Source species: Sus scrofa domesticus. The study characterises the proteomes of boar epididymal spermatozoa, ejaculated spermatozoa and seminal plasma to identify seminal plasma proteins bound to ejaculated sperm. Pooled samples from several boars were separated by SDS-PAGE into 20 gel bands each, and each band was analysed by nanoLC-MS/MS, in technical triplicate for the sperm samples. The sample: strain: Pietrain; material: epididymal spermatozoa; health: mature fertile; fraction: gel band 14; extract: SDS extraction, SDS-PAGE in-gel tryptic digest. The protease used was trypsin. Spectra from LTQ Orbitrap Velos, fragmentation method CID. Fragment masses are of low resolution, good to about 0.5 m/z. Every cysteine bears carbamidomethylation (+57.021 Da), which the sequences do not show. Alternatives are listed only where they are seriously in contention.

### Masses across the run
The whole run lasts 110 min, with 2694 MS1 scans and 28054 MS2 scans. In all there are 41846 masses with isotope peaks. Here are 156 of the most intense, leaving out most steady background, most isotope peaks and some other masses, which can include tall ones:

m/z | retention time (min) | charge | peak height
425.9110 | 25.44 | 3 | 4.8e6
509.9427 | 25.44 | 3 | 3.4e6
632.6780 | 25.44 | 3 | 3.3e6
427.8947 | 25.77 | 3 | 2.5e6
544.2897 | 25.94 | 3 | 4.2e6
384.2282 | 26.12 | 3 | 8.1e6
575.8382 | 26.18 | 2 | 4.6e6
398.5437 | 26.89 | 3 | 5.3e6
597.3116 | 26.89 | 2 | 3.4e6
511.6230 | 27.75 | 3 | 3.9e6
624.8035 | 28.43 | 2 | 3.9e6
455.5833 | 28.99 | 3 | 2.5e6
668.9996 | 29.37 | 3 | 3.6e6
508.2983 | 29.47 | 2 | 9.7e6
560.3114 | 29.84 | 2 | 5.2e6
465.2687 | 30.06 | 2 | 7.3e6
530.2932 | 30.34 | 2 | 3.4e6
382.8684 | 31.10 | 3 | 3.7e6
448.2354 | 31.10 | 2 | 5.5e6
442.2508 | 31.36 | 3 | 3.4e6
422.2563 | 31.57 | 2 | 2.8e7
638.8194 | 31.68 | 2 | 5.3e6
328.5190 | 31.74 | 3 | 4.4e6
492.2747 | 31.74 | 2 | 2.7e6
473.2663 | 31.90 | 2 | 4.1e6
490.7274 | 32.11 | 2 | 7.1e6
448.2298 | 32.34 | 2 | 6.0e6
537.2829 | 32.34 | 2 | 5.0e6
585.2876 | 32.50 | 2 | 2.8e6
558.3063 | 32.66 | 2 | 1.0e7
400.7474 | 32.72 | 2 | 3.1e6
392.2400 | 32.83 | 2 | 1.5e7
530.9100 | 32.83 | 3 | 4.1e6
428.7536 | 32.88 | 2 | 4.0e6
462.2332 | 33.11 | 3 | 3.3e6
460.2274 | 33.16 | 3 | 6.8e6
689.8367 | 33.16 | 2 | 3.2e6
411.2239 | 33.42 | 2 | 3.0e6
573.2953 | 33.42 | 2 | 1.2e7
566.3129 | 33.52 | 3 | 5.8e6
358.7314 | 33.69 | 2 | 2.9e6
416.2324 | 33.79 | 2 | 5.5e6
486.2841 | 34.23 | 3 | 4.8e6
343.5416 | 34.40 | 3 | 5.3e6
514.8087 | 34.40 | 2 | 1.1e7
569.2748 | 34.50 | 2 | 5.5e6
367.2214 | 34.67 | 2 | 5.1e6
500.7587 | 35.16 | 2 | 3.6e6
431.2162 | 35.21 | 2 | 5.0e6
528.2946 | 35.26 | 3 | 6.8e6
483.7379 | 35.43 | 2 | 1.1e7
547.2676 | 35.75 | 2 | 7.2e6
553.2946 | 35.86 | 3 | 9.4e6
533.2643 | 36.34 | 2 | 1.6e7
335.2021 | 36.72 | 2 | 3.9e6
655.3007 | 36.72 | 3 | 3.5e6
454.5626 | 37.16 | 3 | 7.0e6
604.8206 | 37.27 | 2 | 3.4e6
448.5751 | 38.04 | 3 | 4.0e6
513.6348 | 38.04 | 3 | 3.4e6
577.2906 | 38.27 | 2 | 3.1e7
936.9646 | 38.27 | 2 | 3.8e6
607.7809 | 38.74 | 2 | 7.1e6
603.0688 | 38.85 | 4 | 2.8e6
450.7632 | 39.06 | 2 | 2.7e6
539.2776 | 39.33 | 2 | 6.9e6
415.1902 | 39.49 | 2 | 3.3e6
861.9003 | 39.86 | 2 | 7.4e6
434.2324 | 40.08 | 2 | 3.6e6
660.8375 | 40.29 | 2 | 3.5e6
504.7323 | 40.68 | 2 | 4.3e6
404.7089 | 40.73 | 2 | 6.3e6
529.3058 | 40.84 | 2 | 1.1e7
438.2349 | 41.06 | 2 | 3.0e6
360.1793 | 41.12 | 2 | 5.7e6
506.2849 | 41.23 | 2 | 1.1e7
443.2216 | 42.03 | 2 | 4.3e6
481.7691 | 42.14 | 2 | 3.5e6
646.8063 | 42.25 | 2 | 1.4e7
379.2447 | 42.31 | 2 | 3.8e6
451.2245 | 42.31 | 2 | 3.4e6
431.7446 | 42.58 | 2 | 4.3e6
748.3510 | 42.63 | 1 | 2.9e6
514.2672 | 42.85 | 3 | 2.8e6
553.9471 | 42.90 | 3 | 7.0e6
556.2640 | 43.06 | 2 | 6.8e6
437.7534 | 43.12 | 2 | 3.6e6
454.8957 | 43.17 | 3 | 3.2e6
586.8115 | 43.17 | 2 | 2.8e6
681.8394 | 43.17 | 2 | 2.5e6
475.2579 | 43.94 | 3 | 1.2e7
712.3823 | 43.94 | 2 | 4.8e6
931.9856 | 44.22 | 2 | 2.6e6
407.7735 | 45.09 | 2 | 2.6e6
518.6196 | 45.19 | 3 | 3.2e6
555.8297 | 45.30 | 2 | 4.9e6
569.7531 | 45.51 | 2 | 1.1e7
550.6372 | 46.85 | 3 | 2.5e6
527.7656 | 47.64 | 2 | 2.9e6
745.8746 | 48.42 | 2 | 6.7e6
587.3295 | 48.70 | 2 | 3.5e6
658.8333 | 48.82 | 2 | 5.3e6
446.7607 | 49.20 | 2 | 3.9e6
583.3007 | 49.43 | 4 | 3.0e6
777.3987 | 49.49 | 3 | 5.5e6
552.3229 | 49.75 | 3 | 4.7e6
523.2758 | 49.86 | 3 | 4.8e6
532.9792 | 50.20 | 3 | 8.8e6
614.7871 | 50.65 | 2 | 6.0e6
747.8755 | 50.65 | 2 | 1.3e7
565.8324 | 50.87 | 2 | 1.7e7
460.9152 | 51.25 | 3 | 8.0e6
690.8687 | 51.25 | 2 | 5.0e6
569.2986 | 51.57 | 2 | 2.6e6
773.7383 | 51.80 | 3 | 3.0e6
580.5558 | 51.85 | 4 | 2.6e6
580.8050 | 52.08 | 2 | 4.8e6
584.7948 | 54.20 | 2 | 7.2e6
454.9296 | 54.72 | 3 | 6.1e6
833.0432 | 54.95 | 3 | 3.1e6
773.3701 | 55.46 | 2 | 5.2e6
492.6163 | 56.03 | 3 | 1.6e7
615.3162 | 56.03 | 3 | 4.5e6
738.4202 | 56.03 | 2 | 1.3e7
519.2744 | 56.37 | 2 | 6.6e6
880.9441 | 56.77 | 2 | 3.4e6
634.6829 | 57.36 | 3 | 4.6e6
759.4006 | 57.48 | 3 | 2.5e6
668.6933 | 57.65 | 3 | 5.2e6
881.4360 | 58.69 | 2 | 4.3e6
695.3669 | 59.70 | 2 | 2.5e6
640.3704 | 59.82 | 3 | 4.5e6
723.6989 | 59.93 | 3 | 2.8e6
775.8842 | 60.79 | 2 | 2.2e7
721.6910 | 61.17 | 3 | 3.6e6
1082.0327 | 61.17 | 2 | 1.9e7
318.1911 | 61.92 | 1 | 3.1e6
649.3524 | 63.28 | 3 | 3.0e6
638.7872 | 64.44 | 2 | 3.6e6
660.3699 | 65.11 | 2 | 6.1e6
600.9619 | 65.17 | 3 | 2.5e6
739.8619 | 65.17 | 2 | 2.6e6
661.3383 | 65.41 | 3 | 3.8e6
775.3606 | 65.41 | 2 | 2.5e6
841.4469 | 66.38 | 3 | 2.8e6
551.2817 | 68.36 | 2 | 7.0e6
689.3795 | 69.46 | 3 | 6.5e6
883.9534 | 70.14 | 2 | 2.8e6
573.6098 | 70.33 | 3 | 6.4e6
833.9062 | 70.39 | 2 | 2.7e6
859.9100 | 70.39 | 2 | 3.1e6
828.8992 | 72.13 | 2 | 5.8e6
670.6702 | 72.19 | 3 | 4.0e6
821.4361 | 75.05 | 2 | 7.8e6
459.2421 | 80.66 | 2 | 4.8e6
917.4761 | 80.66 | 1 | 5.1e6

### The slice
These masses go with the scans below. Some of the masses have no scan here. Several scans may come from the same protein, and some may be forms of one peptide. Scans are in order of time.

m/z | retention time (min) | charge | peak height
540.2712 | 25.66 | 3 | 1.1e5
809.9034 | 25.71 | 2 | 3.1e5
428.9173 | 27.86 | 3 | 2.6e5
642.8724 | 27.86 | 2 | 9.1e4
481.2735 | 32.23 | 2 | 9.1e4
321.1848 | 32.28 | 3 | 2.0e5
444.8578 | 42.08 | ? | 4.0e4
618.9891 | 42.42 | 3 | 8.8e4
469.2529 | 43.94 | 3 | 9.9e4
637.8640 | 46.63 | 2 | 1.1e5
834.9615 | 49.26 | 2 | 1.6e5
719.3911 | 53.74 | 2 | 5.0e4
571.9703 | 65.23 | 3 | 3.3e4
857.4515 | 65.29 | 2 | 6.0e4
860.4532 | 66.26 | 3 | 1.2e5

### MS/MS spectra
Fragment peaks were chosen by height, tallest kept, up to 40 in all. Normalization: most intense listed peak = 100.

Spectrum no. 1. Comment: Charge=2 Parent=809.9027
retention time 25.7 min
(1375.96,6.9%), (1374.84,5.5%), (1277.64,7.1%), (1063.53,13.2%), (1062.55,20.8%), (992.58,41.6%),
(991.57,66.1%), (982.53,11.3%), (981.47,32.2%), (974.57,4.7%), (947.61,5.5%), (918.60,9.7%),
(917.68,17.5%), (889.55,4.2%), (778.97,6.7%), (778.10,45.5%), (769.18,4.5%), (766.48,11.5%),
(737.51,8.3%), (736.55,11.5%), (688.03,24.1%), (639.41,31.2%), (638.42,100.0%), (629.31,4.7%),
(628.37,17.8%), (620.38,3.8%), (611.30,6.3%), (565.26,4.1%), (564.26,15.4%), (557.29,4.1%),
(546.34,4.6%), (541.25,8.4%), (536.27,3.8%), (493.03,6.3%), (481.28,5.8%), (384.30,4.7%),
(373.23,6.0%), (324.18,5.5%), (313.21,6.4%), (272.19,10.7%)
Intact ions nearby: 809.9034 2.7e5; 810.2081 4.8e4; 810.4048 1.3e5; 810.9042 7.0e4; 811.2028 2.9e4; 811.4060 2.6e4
Peptide candidates:
* M(ox)PPSQAPQQPPATPR - very high
Source protein: Dynein light chain Tctex-type 2 (DYNLT2, A0A4X1VXA3)
Explained peaks: y2+ at 272.19 | b3-H2O+ at 324.18 | y3+ at 373.23 | y5+ at 541.25 | b5+ at 557.29 | b6-NH3+ at 611.30 | y6-H2O+ at 620.38 | b6+ at 628.37 | b6+ M+1 at 629.31 | y6+ at 638.42 | y6+ M+1 at 639.41 | y13++ at 688.03 | y14++ at 736.55 | y7+ at 766.48 | y9-NH3+ at 974.57 | b9+ at 981.47 | b9+ M+1 at 982.53 | y9+ at 991.57 | y9+ M+1 at 992.58 | y10+ at 1062.55 | y10+ M+1 at 1063.53 | y12+ at 1277.64 | y13+ at 1374.84

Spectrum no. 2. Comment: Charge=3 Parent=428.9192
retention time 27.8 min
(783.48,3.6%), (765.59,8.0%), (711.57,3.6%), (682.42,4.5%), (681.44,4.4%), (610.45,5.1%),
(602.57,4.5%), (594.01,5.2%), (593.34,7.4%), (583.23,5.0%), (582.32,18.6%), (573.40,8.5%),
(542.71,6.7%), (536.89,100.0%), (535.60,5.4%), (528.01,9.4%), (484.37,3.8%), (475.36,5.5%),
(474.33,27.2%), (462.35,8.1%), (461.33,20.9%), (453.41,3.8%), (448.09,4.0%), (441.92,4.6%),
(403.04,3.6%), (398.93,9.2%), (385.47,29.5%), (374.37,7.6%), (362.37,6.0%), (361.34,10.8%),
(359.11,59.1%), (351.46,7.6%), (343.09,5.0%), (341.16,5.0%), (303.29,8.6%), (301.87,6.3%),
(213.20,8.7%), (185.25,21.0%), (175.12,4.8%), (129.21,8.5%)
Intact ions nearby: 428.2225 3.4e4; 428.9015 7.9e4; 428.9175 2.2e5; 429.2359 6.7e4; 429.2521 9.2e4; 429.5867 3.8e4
Peptide candidates:
* VIIRDNLSAQR - very high
Source protein: Uncharacterized protein (C14H5orf52, A0A8D1P610)
Explained peaks: y1+ at 175.12 | a2+ at 185.25 | b2+ at 213.20 | y2+ at 303.29 | y3+ at 374.37 | y4+ at 461.33 | y4+ M+1 at 462.35 | y9-H2O++ at 528.01 | y9++ at 536.89 | y10++ at 593.34 | b6+ at 711.57

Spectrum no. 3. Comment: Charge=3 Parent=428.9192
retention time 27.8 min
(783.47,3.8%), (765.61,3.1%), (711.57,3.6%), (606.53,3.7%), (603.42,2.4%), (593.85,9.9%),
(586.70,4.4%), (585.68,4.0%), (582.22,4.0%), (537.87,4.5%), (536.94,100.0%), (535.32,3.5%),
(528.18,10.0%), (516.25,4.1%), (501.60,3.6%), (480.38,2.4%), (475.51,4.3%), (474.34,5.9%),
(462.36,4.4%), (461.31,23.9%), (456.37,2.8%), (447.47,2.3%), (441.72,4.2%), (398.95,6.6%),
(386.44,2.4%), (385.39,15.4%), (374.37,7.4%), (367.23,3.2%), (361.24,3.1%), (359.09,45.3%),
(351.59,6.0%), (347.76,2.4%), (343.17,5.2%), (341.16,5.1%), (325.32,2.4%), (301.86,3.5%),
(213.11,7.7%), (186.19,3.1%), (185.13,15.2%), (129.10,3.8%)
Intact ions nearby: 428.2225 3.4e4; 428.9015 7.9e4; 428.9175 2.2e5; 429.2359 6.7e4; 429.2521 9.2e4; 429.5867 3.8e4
The same precursor as scan 2 and at about the same time. Shared peaks include that scan's b2+, b6+, y3+, y4+ and y9++.
Peptide candidates:
* VIIRDNLSAQR - high
Source protein: Uncharacterized protein (C14H5orf52, A0A8D1P610)
Explained peaks: a2+ at 185.13 | b2+ at 213.11 | y3+ at 374.37 | b8++ at 456.37 | y4+ at 461.31 | y4+ M+1 at 462.36 | y8++ at 480.38 | y9-H2O++ or y9-NH3++ at 528.18 | y9++ at 536.94 | b6+ at 711.57

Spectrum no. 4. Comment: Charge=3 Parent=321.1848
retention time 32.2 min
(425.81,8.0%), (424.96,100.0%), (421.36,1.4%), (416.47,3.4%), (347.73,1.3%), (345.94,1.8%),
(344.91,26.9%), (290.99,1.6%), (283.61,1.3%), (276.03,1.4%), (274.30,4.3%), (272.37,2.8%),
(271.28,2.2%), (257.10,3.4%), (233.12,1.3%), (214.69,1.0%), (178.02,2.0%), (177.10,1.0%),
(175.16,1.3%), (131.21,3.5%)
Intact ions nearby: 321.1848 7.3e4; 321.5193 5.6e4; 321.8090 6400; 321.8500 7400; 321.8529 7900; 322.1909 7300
Peptide candidates:
* ICFLRPR - very high
Source protein: Uncharacterized protein (C14H5orf52, A0A8D1P610)
Explained peaks: y4++ at 271.28 | y2+ at 272.37 | b2+ at 274.30 | y5++ at 344.91 | y6++ at 424.96

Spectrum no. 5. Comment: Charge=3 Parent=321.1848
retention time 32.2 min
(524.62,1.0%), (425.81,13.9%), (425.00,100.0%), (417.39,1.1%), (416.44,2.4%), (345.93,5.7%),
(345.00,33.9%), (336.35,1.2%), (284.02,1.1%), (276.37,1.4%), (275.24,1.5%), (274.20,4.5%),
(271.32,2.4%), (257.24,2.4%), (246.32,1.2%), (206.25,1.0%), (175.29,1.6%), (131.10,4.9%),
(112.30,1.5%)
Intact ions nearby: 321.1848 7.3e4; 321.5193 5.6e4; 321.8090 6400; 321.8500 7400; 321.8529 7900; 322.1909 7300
The same precursor as scan 4 and at about the same time. Recurring here: that scan's b2+, y4++, y5++ and y6++.
Peptide candidates:
* ICFLRPR - very high
Source protein: Uncharacterized protein (C14H5orf52, A0A8D1P610)
Explained peaks: y4++ at 271.32 | b2+ at 274.20 | y5++ at 345.00 | y6++ at 425.00

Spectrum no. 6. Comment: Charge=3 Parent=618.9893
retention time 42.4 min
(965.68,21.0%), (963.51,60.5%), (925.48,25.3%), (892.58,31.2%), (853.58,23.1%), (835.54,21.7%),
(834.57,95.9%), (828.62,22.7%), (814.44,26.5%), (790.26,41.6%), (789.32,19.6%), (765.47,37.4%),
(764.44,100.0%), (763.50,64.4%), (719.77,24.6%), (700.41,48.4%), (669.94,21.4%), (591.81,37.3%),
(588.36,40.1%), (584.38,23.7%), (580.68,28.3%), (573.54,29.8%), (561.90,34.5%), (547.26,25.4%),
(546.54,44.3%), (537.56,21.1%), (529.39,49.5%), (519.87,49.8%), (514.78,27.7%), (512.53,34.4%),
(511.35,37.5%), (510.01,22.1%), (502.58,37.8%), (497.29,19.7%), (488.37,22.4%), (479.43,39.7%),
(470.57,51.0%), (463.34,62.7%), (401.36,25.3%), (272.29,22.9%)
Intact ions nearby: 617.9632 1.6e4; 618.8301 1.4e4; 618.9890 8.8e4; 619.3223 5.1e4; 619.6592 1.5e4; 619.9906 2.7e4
Peptide candidates:
* RPSM(ox)FEKEAYAQILR - very high
Source protein: Dynein light chain Tctex-type 2 (DYNLT2, A0A4X1VXA3)
Explained peaks: y3+ at 401.36 | b4+ at 488.37 | b8++ or y4-H2O+ at 511.35 | y4+ at 529.39 | y9++ at 546.54 | b9++ at 547.26 | y6+ at 763.50 | b6+ at 764.44 | b6+ M+1 at 765.47 | y7+ at 834.57 | y7+ M+1 at 835.54 | b7+ at 892.58 | y8+ at 963.51

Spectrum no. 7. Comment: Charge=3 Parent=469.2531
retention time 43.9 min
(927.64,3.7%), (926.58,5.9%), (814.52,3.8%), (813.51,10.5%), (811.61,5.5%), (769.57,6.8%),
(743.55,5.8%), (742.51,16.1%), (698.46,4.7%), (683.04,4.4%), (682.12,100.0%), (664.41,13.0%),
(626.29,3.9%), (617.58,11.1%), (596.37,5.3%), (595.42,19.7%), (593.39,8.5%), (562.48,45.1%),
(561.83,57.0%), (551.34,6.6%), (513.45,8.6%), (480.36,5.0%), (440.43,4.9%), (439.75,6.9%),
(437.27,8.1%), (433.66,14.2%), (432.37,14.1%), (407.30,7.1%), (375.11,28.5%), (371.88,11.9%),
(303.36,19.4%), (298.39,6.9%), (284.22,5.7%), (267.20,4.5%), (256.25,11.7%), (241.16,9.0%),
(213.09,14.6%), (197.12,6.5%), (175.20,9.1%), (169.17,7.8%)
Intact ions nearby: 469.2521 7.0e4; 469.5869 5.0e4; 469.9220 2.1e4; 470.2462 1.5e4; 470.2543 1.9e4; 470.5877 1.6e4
Peptide candidates: no reliable match

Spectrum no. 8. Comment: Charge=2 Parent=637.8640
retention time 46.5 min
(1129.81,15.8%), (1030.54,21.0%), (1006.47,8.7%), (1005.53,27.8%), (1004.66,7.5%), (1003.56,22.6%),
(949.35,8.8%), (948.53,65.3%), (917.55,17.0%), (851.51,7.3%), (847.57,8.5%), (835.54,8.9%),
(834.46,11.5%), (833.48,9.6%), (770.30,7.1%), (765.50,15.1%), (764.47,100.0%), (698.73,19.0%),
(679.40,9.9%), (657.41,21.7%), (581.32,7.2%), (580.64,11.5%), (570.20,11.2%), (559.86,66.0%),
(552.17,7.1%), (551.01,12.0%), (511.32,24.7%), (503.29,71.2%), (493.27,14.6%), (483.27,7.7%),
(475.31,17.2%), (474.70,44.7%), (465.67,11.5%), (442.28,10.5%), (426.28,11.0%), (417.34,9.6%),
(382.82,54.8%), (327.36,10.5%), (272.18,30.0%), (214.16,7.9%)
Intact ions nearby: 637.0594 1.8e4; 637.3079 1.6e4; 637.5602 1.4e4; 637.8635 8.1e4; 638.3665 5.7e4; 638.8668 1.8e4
Peptide candidates:
* GVLGPSPPQGLPR - very high
Source protein: B9 domain-containing protein 1 (B9D1, A0A8D0W5H9)
Explained peaks: y2+ at 272.18 | b4+ at 327.36 | y7++ at 382.82 | y8++ at 426.28 | y4+ at 442.28 | y9++ at 474.70 | a6+ at 483.27 | b6-H2O+ at 493.27 | y10++ at 503.29 | b6+ at 511.32 | y11++ at 559.86 | y5+ at 570.20 | y7+ at 764.47 | y7+ M+1 at 765.50 | b9+ at 833.48 | y8-NH3+ at 834.46 | y8+ at 851.51 | y9+ at 948.53 | y9+ M+1 at 949.35 | b11+ at 1003.56 | b11+ M+1 at 1004.66 | y10+ at 1005.53 | y10+ M+1 at 1006.47

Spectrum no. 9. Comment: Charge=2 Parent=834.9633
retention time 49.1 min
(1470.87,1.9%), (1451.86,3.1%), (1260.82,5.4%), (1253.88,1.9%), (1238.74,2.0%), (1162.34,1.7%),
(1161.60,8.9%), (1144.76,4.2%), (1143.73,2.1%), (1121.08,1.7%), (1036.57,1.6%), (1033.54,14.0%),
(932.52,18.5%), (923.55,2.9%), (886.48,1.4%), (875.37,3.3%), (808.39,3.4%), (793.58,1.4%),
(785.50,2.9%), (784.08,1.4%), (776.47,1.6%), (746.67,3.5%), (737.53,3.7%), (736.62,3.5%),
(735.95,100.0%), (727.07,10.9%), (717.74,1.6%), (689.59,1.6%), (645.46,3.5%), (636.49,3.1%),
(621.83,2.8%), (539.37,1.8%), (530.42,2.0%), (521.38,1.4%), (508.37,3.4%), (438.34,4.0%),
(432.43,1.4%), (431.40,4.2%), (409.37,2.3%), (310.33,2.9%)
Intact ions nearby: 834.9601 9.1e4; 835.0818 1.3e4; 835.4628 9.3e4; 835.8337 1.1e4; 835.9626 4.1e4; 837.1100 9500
Peptide candidates:
* VVPLVQTGETDVNVAK - very high
Source protein: Corrinoid adenosyltransferase MMAB (MMAB, A0A8D1BL99)
Explained peaks: b4+ at 409.37 | y4+ at 431.40 | y4+ M+1 at 432.43 | y8++ at 438.34 | y5+ at 530.42 | y12-H2O++ at 621.83 | b6+ at 636.49 | y6+ at 645.46 | y14-H2O++ at 727.07 | y14++ at 735.95 | b7+ at 737.53 | y7+ at 746.67 | y15++ at 785.50 | b9+ at 923.55 | y9+ at 932.52 | y10+ at 1033.54 | y11-H2O+ at 1143.73 | y11-NH3+ at 1144.76 | y11+ at 1161.60 | b12+ at 1238.74 | y12+ at 1260.82 | b14+ at 1451.86

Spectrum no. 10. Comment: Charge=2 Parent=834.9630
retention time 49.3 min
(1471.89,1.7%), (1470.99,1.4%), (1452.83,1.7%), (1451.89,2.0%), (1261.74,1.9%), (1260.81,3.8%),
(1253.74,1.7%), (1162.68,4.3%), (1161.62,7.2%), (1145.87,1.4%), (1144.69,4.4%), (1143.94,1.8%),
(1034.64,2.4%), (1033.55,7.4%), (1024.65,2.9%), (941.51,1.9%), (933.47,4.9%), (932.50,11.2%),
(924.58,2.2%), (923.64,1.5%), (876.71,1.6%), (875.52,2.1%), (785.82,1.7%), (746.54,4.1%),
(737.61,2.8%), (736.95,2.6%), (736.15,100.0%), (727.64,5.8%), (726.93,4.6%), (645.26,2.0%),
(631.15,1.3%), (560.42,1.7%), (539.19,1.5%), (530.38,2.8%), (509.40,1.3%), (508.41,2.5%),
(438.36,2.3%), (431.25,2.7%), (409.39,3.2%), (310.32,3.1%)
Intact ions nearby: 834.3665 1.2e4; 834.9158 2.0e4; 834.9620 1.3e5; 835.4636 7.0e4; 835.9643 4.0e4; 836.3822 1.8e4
The same precursor as scan 9 and at about the same time. Recurring here: scan 9's y5+, y7+, y8++, y9+, y10+, y11+, y12+ and y14++.
Peptide candidates:
* VVPLVQTGETDVNVAK - very high
Source protein: Corrinoid adenosyltransferase MMAB (MMAB, A0A8D1BL99)
Explained peaks: b4+ at 409.39 | y4+ at 431.25 | y8++ at 438.36 | b5+ at 508.41 | y5+ at 530.38 | y14-H2O++ at 726.93 | y14++ at 736.15 | b7+ at 737.61 | y7+ at 746.54 | y8+ at 875.52 | b9+ at 923.64 | y9+ at 932.50 | y9+ M+1 at 933.47 | b10+ at 1024.65 | y10+ at 1033.55 | y10+ M+1 at 1034.64 | y11-NH3+ at 1144.69 | y11-NH3+ M+1 at 1145.87 | y11+ at 1161.62 | y11+ M+1 at 1162.68 | y12+ at 1260.81 | y12+ M+1 at 1261.74 | b14+ at 1451.89

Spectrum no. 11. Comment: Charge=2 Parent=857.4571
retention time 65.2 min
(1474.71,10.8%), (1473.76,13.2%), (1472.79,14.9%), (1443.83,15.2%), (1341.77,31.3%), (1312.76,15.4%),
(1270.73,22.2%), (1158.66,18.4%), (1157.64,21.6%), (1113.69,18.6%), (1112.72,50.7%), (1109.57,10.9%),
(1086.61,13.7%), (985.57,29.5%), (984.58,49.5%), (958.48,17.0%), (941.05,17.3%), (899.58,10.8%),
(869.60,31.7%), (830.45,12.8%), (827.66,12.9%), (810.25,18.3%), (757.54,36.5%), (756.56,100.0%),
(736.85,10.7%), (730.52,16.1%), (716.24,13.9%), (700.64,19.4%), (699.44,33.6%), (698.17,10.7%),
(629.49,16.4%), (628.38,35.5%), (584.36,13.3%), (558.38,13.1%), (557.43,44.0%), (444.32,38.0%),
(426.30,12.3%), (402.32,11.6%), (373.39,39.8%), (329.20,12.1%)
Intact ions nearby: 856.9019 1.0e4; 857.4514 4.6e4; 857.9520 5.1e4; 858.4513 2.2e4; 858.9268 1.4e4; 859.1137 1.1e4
Peptide candidates:
* IQCSLQDIGAALATPR - high
Source protein: Corrinoid adenosyltransferase MMAB (MMAB, A0A8D1BL99)
Explained peaks: y3+ at 373.39 | b3+ at 402.32 | y4-H2O+ or y9-H2O++ at 426.30 | y4+ at 444.32 | y5+ at 557.43 | y5+ M+1 at 558.38 | b5-H2O+ at 584.36 | y6+ at 628.38 | y6+ M+1 at 629.49 | y7+ at 699.44 | y7+ M+1 at 700.64 | b6+ at 730.52 | y8+ at 756.56 | y8+ M+1 at 757.54 | y9+ at 869.60 | b8+ at 958.48 | y10+ at 984.58 | y10+ M+1 at 985.57 | b10+ at 1086.61 | y11+ at 1112.72 | y11+ M+1 at 1113.69 | b11+ at 1157.64 | b11+ M+1 at 1158.66 | b12+ at 1270.73 | y13+ at 1312.76 | b13+ at 1341.77 | y14+ at 1472.79 | y14+ M+1 at 1473.76

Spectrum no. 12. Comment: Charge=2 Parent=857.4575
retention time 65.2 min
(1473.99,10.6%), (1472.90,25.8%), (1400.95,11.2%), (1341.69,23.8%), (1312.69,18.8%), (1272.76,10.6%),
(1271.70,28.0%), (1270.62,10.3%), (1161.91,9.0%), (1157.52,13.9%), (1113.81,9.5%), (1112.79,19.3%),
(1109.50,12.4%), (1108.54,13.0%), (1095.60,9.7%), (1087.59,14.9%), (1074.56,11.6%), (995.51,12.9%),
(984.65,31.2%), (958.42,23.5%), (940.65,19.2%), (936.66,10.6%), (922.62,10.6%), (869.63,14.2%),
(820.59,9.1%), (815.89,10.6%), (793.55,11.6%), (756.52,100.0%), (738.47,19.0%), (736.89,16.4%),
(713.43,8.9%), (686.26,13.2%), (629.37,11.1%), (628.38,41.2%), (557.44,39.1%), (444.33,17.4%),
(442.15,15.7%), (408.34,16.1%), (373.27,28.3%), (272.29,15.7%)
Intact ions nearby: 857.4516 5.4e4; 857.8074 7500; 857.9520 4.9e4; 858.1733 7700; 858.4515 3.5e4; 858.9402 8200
The same precursor as scan 11 and at about the same time. Shared peaks include scan 11's y5+, y6+, y8+, y9+, y10+, y11+, y13+ and y14+.
Peptide candidates:
* IQCSLQDIGAALATPR - high
Source protein: Corrinoid adenosyltransferase MMAB (MMAB, A0A8D1BL99)
Explained peaks: y2+ at 272.29 | y3+ at 373.27 | y4+ at 444.33 | y5+ at 557.44 | y6+ at 628.38 | y6+ M+1 at 629.37 | b6-NH3+ at 713.43 | y14++ at 736.89 | y8-H2O+ at 738.47 | y8+ at 756.52 | y9+ at 869.63 | b8-H2O+ at 940.65 | b8+ at 958.42 | y10+ at 984.65 | y11-NH3+ at 1095.60 | y11+ at 1112.79 | y11+ M+1 at 1113.81 | b11+ at 1157.52 | b12+ at 1270.62 | y13+ at 1312.69 | b13+ at 1341.69 | y14+ at 1472.90 | y14+ M+1 at 1473.99

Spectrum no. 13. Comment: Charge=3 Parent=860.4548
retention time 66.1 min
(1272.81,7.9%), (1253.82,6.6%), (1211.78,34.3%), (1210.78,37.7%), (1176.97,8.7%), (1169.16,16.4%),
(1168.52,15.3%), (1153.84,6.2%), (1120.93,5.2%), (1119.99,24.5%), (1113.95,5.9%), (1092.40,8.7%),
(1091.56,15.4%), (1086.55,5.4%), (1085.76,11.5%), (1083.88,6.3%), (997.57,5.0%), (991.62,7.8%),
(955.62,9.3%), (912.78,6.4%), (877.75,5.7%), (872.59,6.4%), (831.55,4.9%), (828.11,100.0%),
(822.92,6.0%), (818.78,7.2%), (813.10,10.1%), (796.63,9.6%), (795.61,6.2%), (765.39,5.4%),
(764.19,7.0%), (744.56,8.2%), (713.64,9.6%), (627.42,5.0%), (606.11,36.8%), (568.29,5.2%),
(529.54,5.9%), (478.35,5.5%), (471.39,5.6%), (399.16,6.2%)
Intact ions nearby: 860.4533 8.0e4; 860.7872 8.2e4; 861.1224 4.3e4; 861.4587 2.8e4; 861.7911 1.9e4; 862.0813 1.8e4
Peptide candidates:
* VSGAPRSAAQKTGIPIVPSSSYSYR - low
Source protein: ALMS1 centrosome and basal body associated protein (ALMS1, A0A4X1W1T2), if the peptide is right
Explained peaks: b6+ at 568.29 | b13++ at 606.11 | a7+ at 627.42 | y13++ at 713.64 | y14++ at 764.19 | b24-H2O+++ at 796.63 | y15++ at 828.11 | y19-H2O++ at 997.57 | y22++ at 1168.52

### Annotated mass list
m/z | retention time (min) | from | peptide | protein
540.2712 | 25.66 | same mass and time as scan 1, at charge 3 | M(ox)PPSQAPQQPPATPR | DYNLT2
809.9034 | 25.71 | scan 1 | M(ox)PPSQAPQQPPATPR | DYNLT2
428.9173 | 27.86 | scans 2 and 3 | VIIRDNLSAQR | C14H5orf52
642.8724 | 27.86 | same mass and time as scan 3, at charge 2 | VIIRDNLSAQR | C14H5orf52
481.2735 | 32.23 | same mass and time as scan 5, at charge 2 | ICFLRPR | C14H5orf52
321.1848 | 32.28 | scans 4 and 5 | ICFLRPR | C14H5orf52
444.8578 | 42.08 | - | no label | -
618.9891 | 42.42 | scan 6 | RPSM(ox)FEKEAYAQILR | DYNLT2
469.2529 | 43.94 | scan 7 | no label | -
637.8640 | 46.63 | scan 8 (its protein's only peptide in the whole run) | GVLGPSPPQGLPR | B9D1 (rests on one peptide)
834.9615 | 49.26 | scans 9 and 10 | VVPLVQTGETDVNVAK | MMAB
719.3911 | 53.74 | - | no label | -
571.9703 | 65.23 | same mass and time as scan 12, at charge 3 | IQCSLQDIGAALATPR | MMAB
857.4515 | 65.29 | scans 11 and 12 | IQCSLQDIGAALATPR | MMAB
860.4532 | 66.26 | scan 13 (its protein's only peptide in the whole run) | VSGAPRSAAQKTGIPIVPSSSYSYR (only a guess) | ALMS1, if the peptide is right (rests on one peptide)

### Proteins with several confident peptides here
- Scans 1 and 6: 2 peptides of Dynein light chain Tctex-type 2 (DYNLT2, A0A4X1VXA3). These scans cover residues 10-24 and 28-42 of its 194 residues.
- Scans 2, 3, 4 and 5: 2 peptides of Uncharacterized protein (C14H5orf52, A0A8D1P610). These scans cover residues 78-84 and 114-124 of its 194 residues.
- Scans 9, 10, 11 and 12: 2 peptides of Corrinoid adenosyltransferase MMAB (MMAB, A0A8D1BL99). These scans cover residues 111-126 and 190-205 of its 245 residues.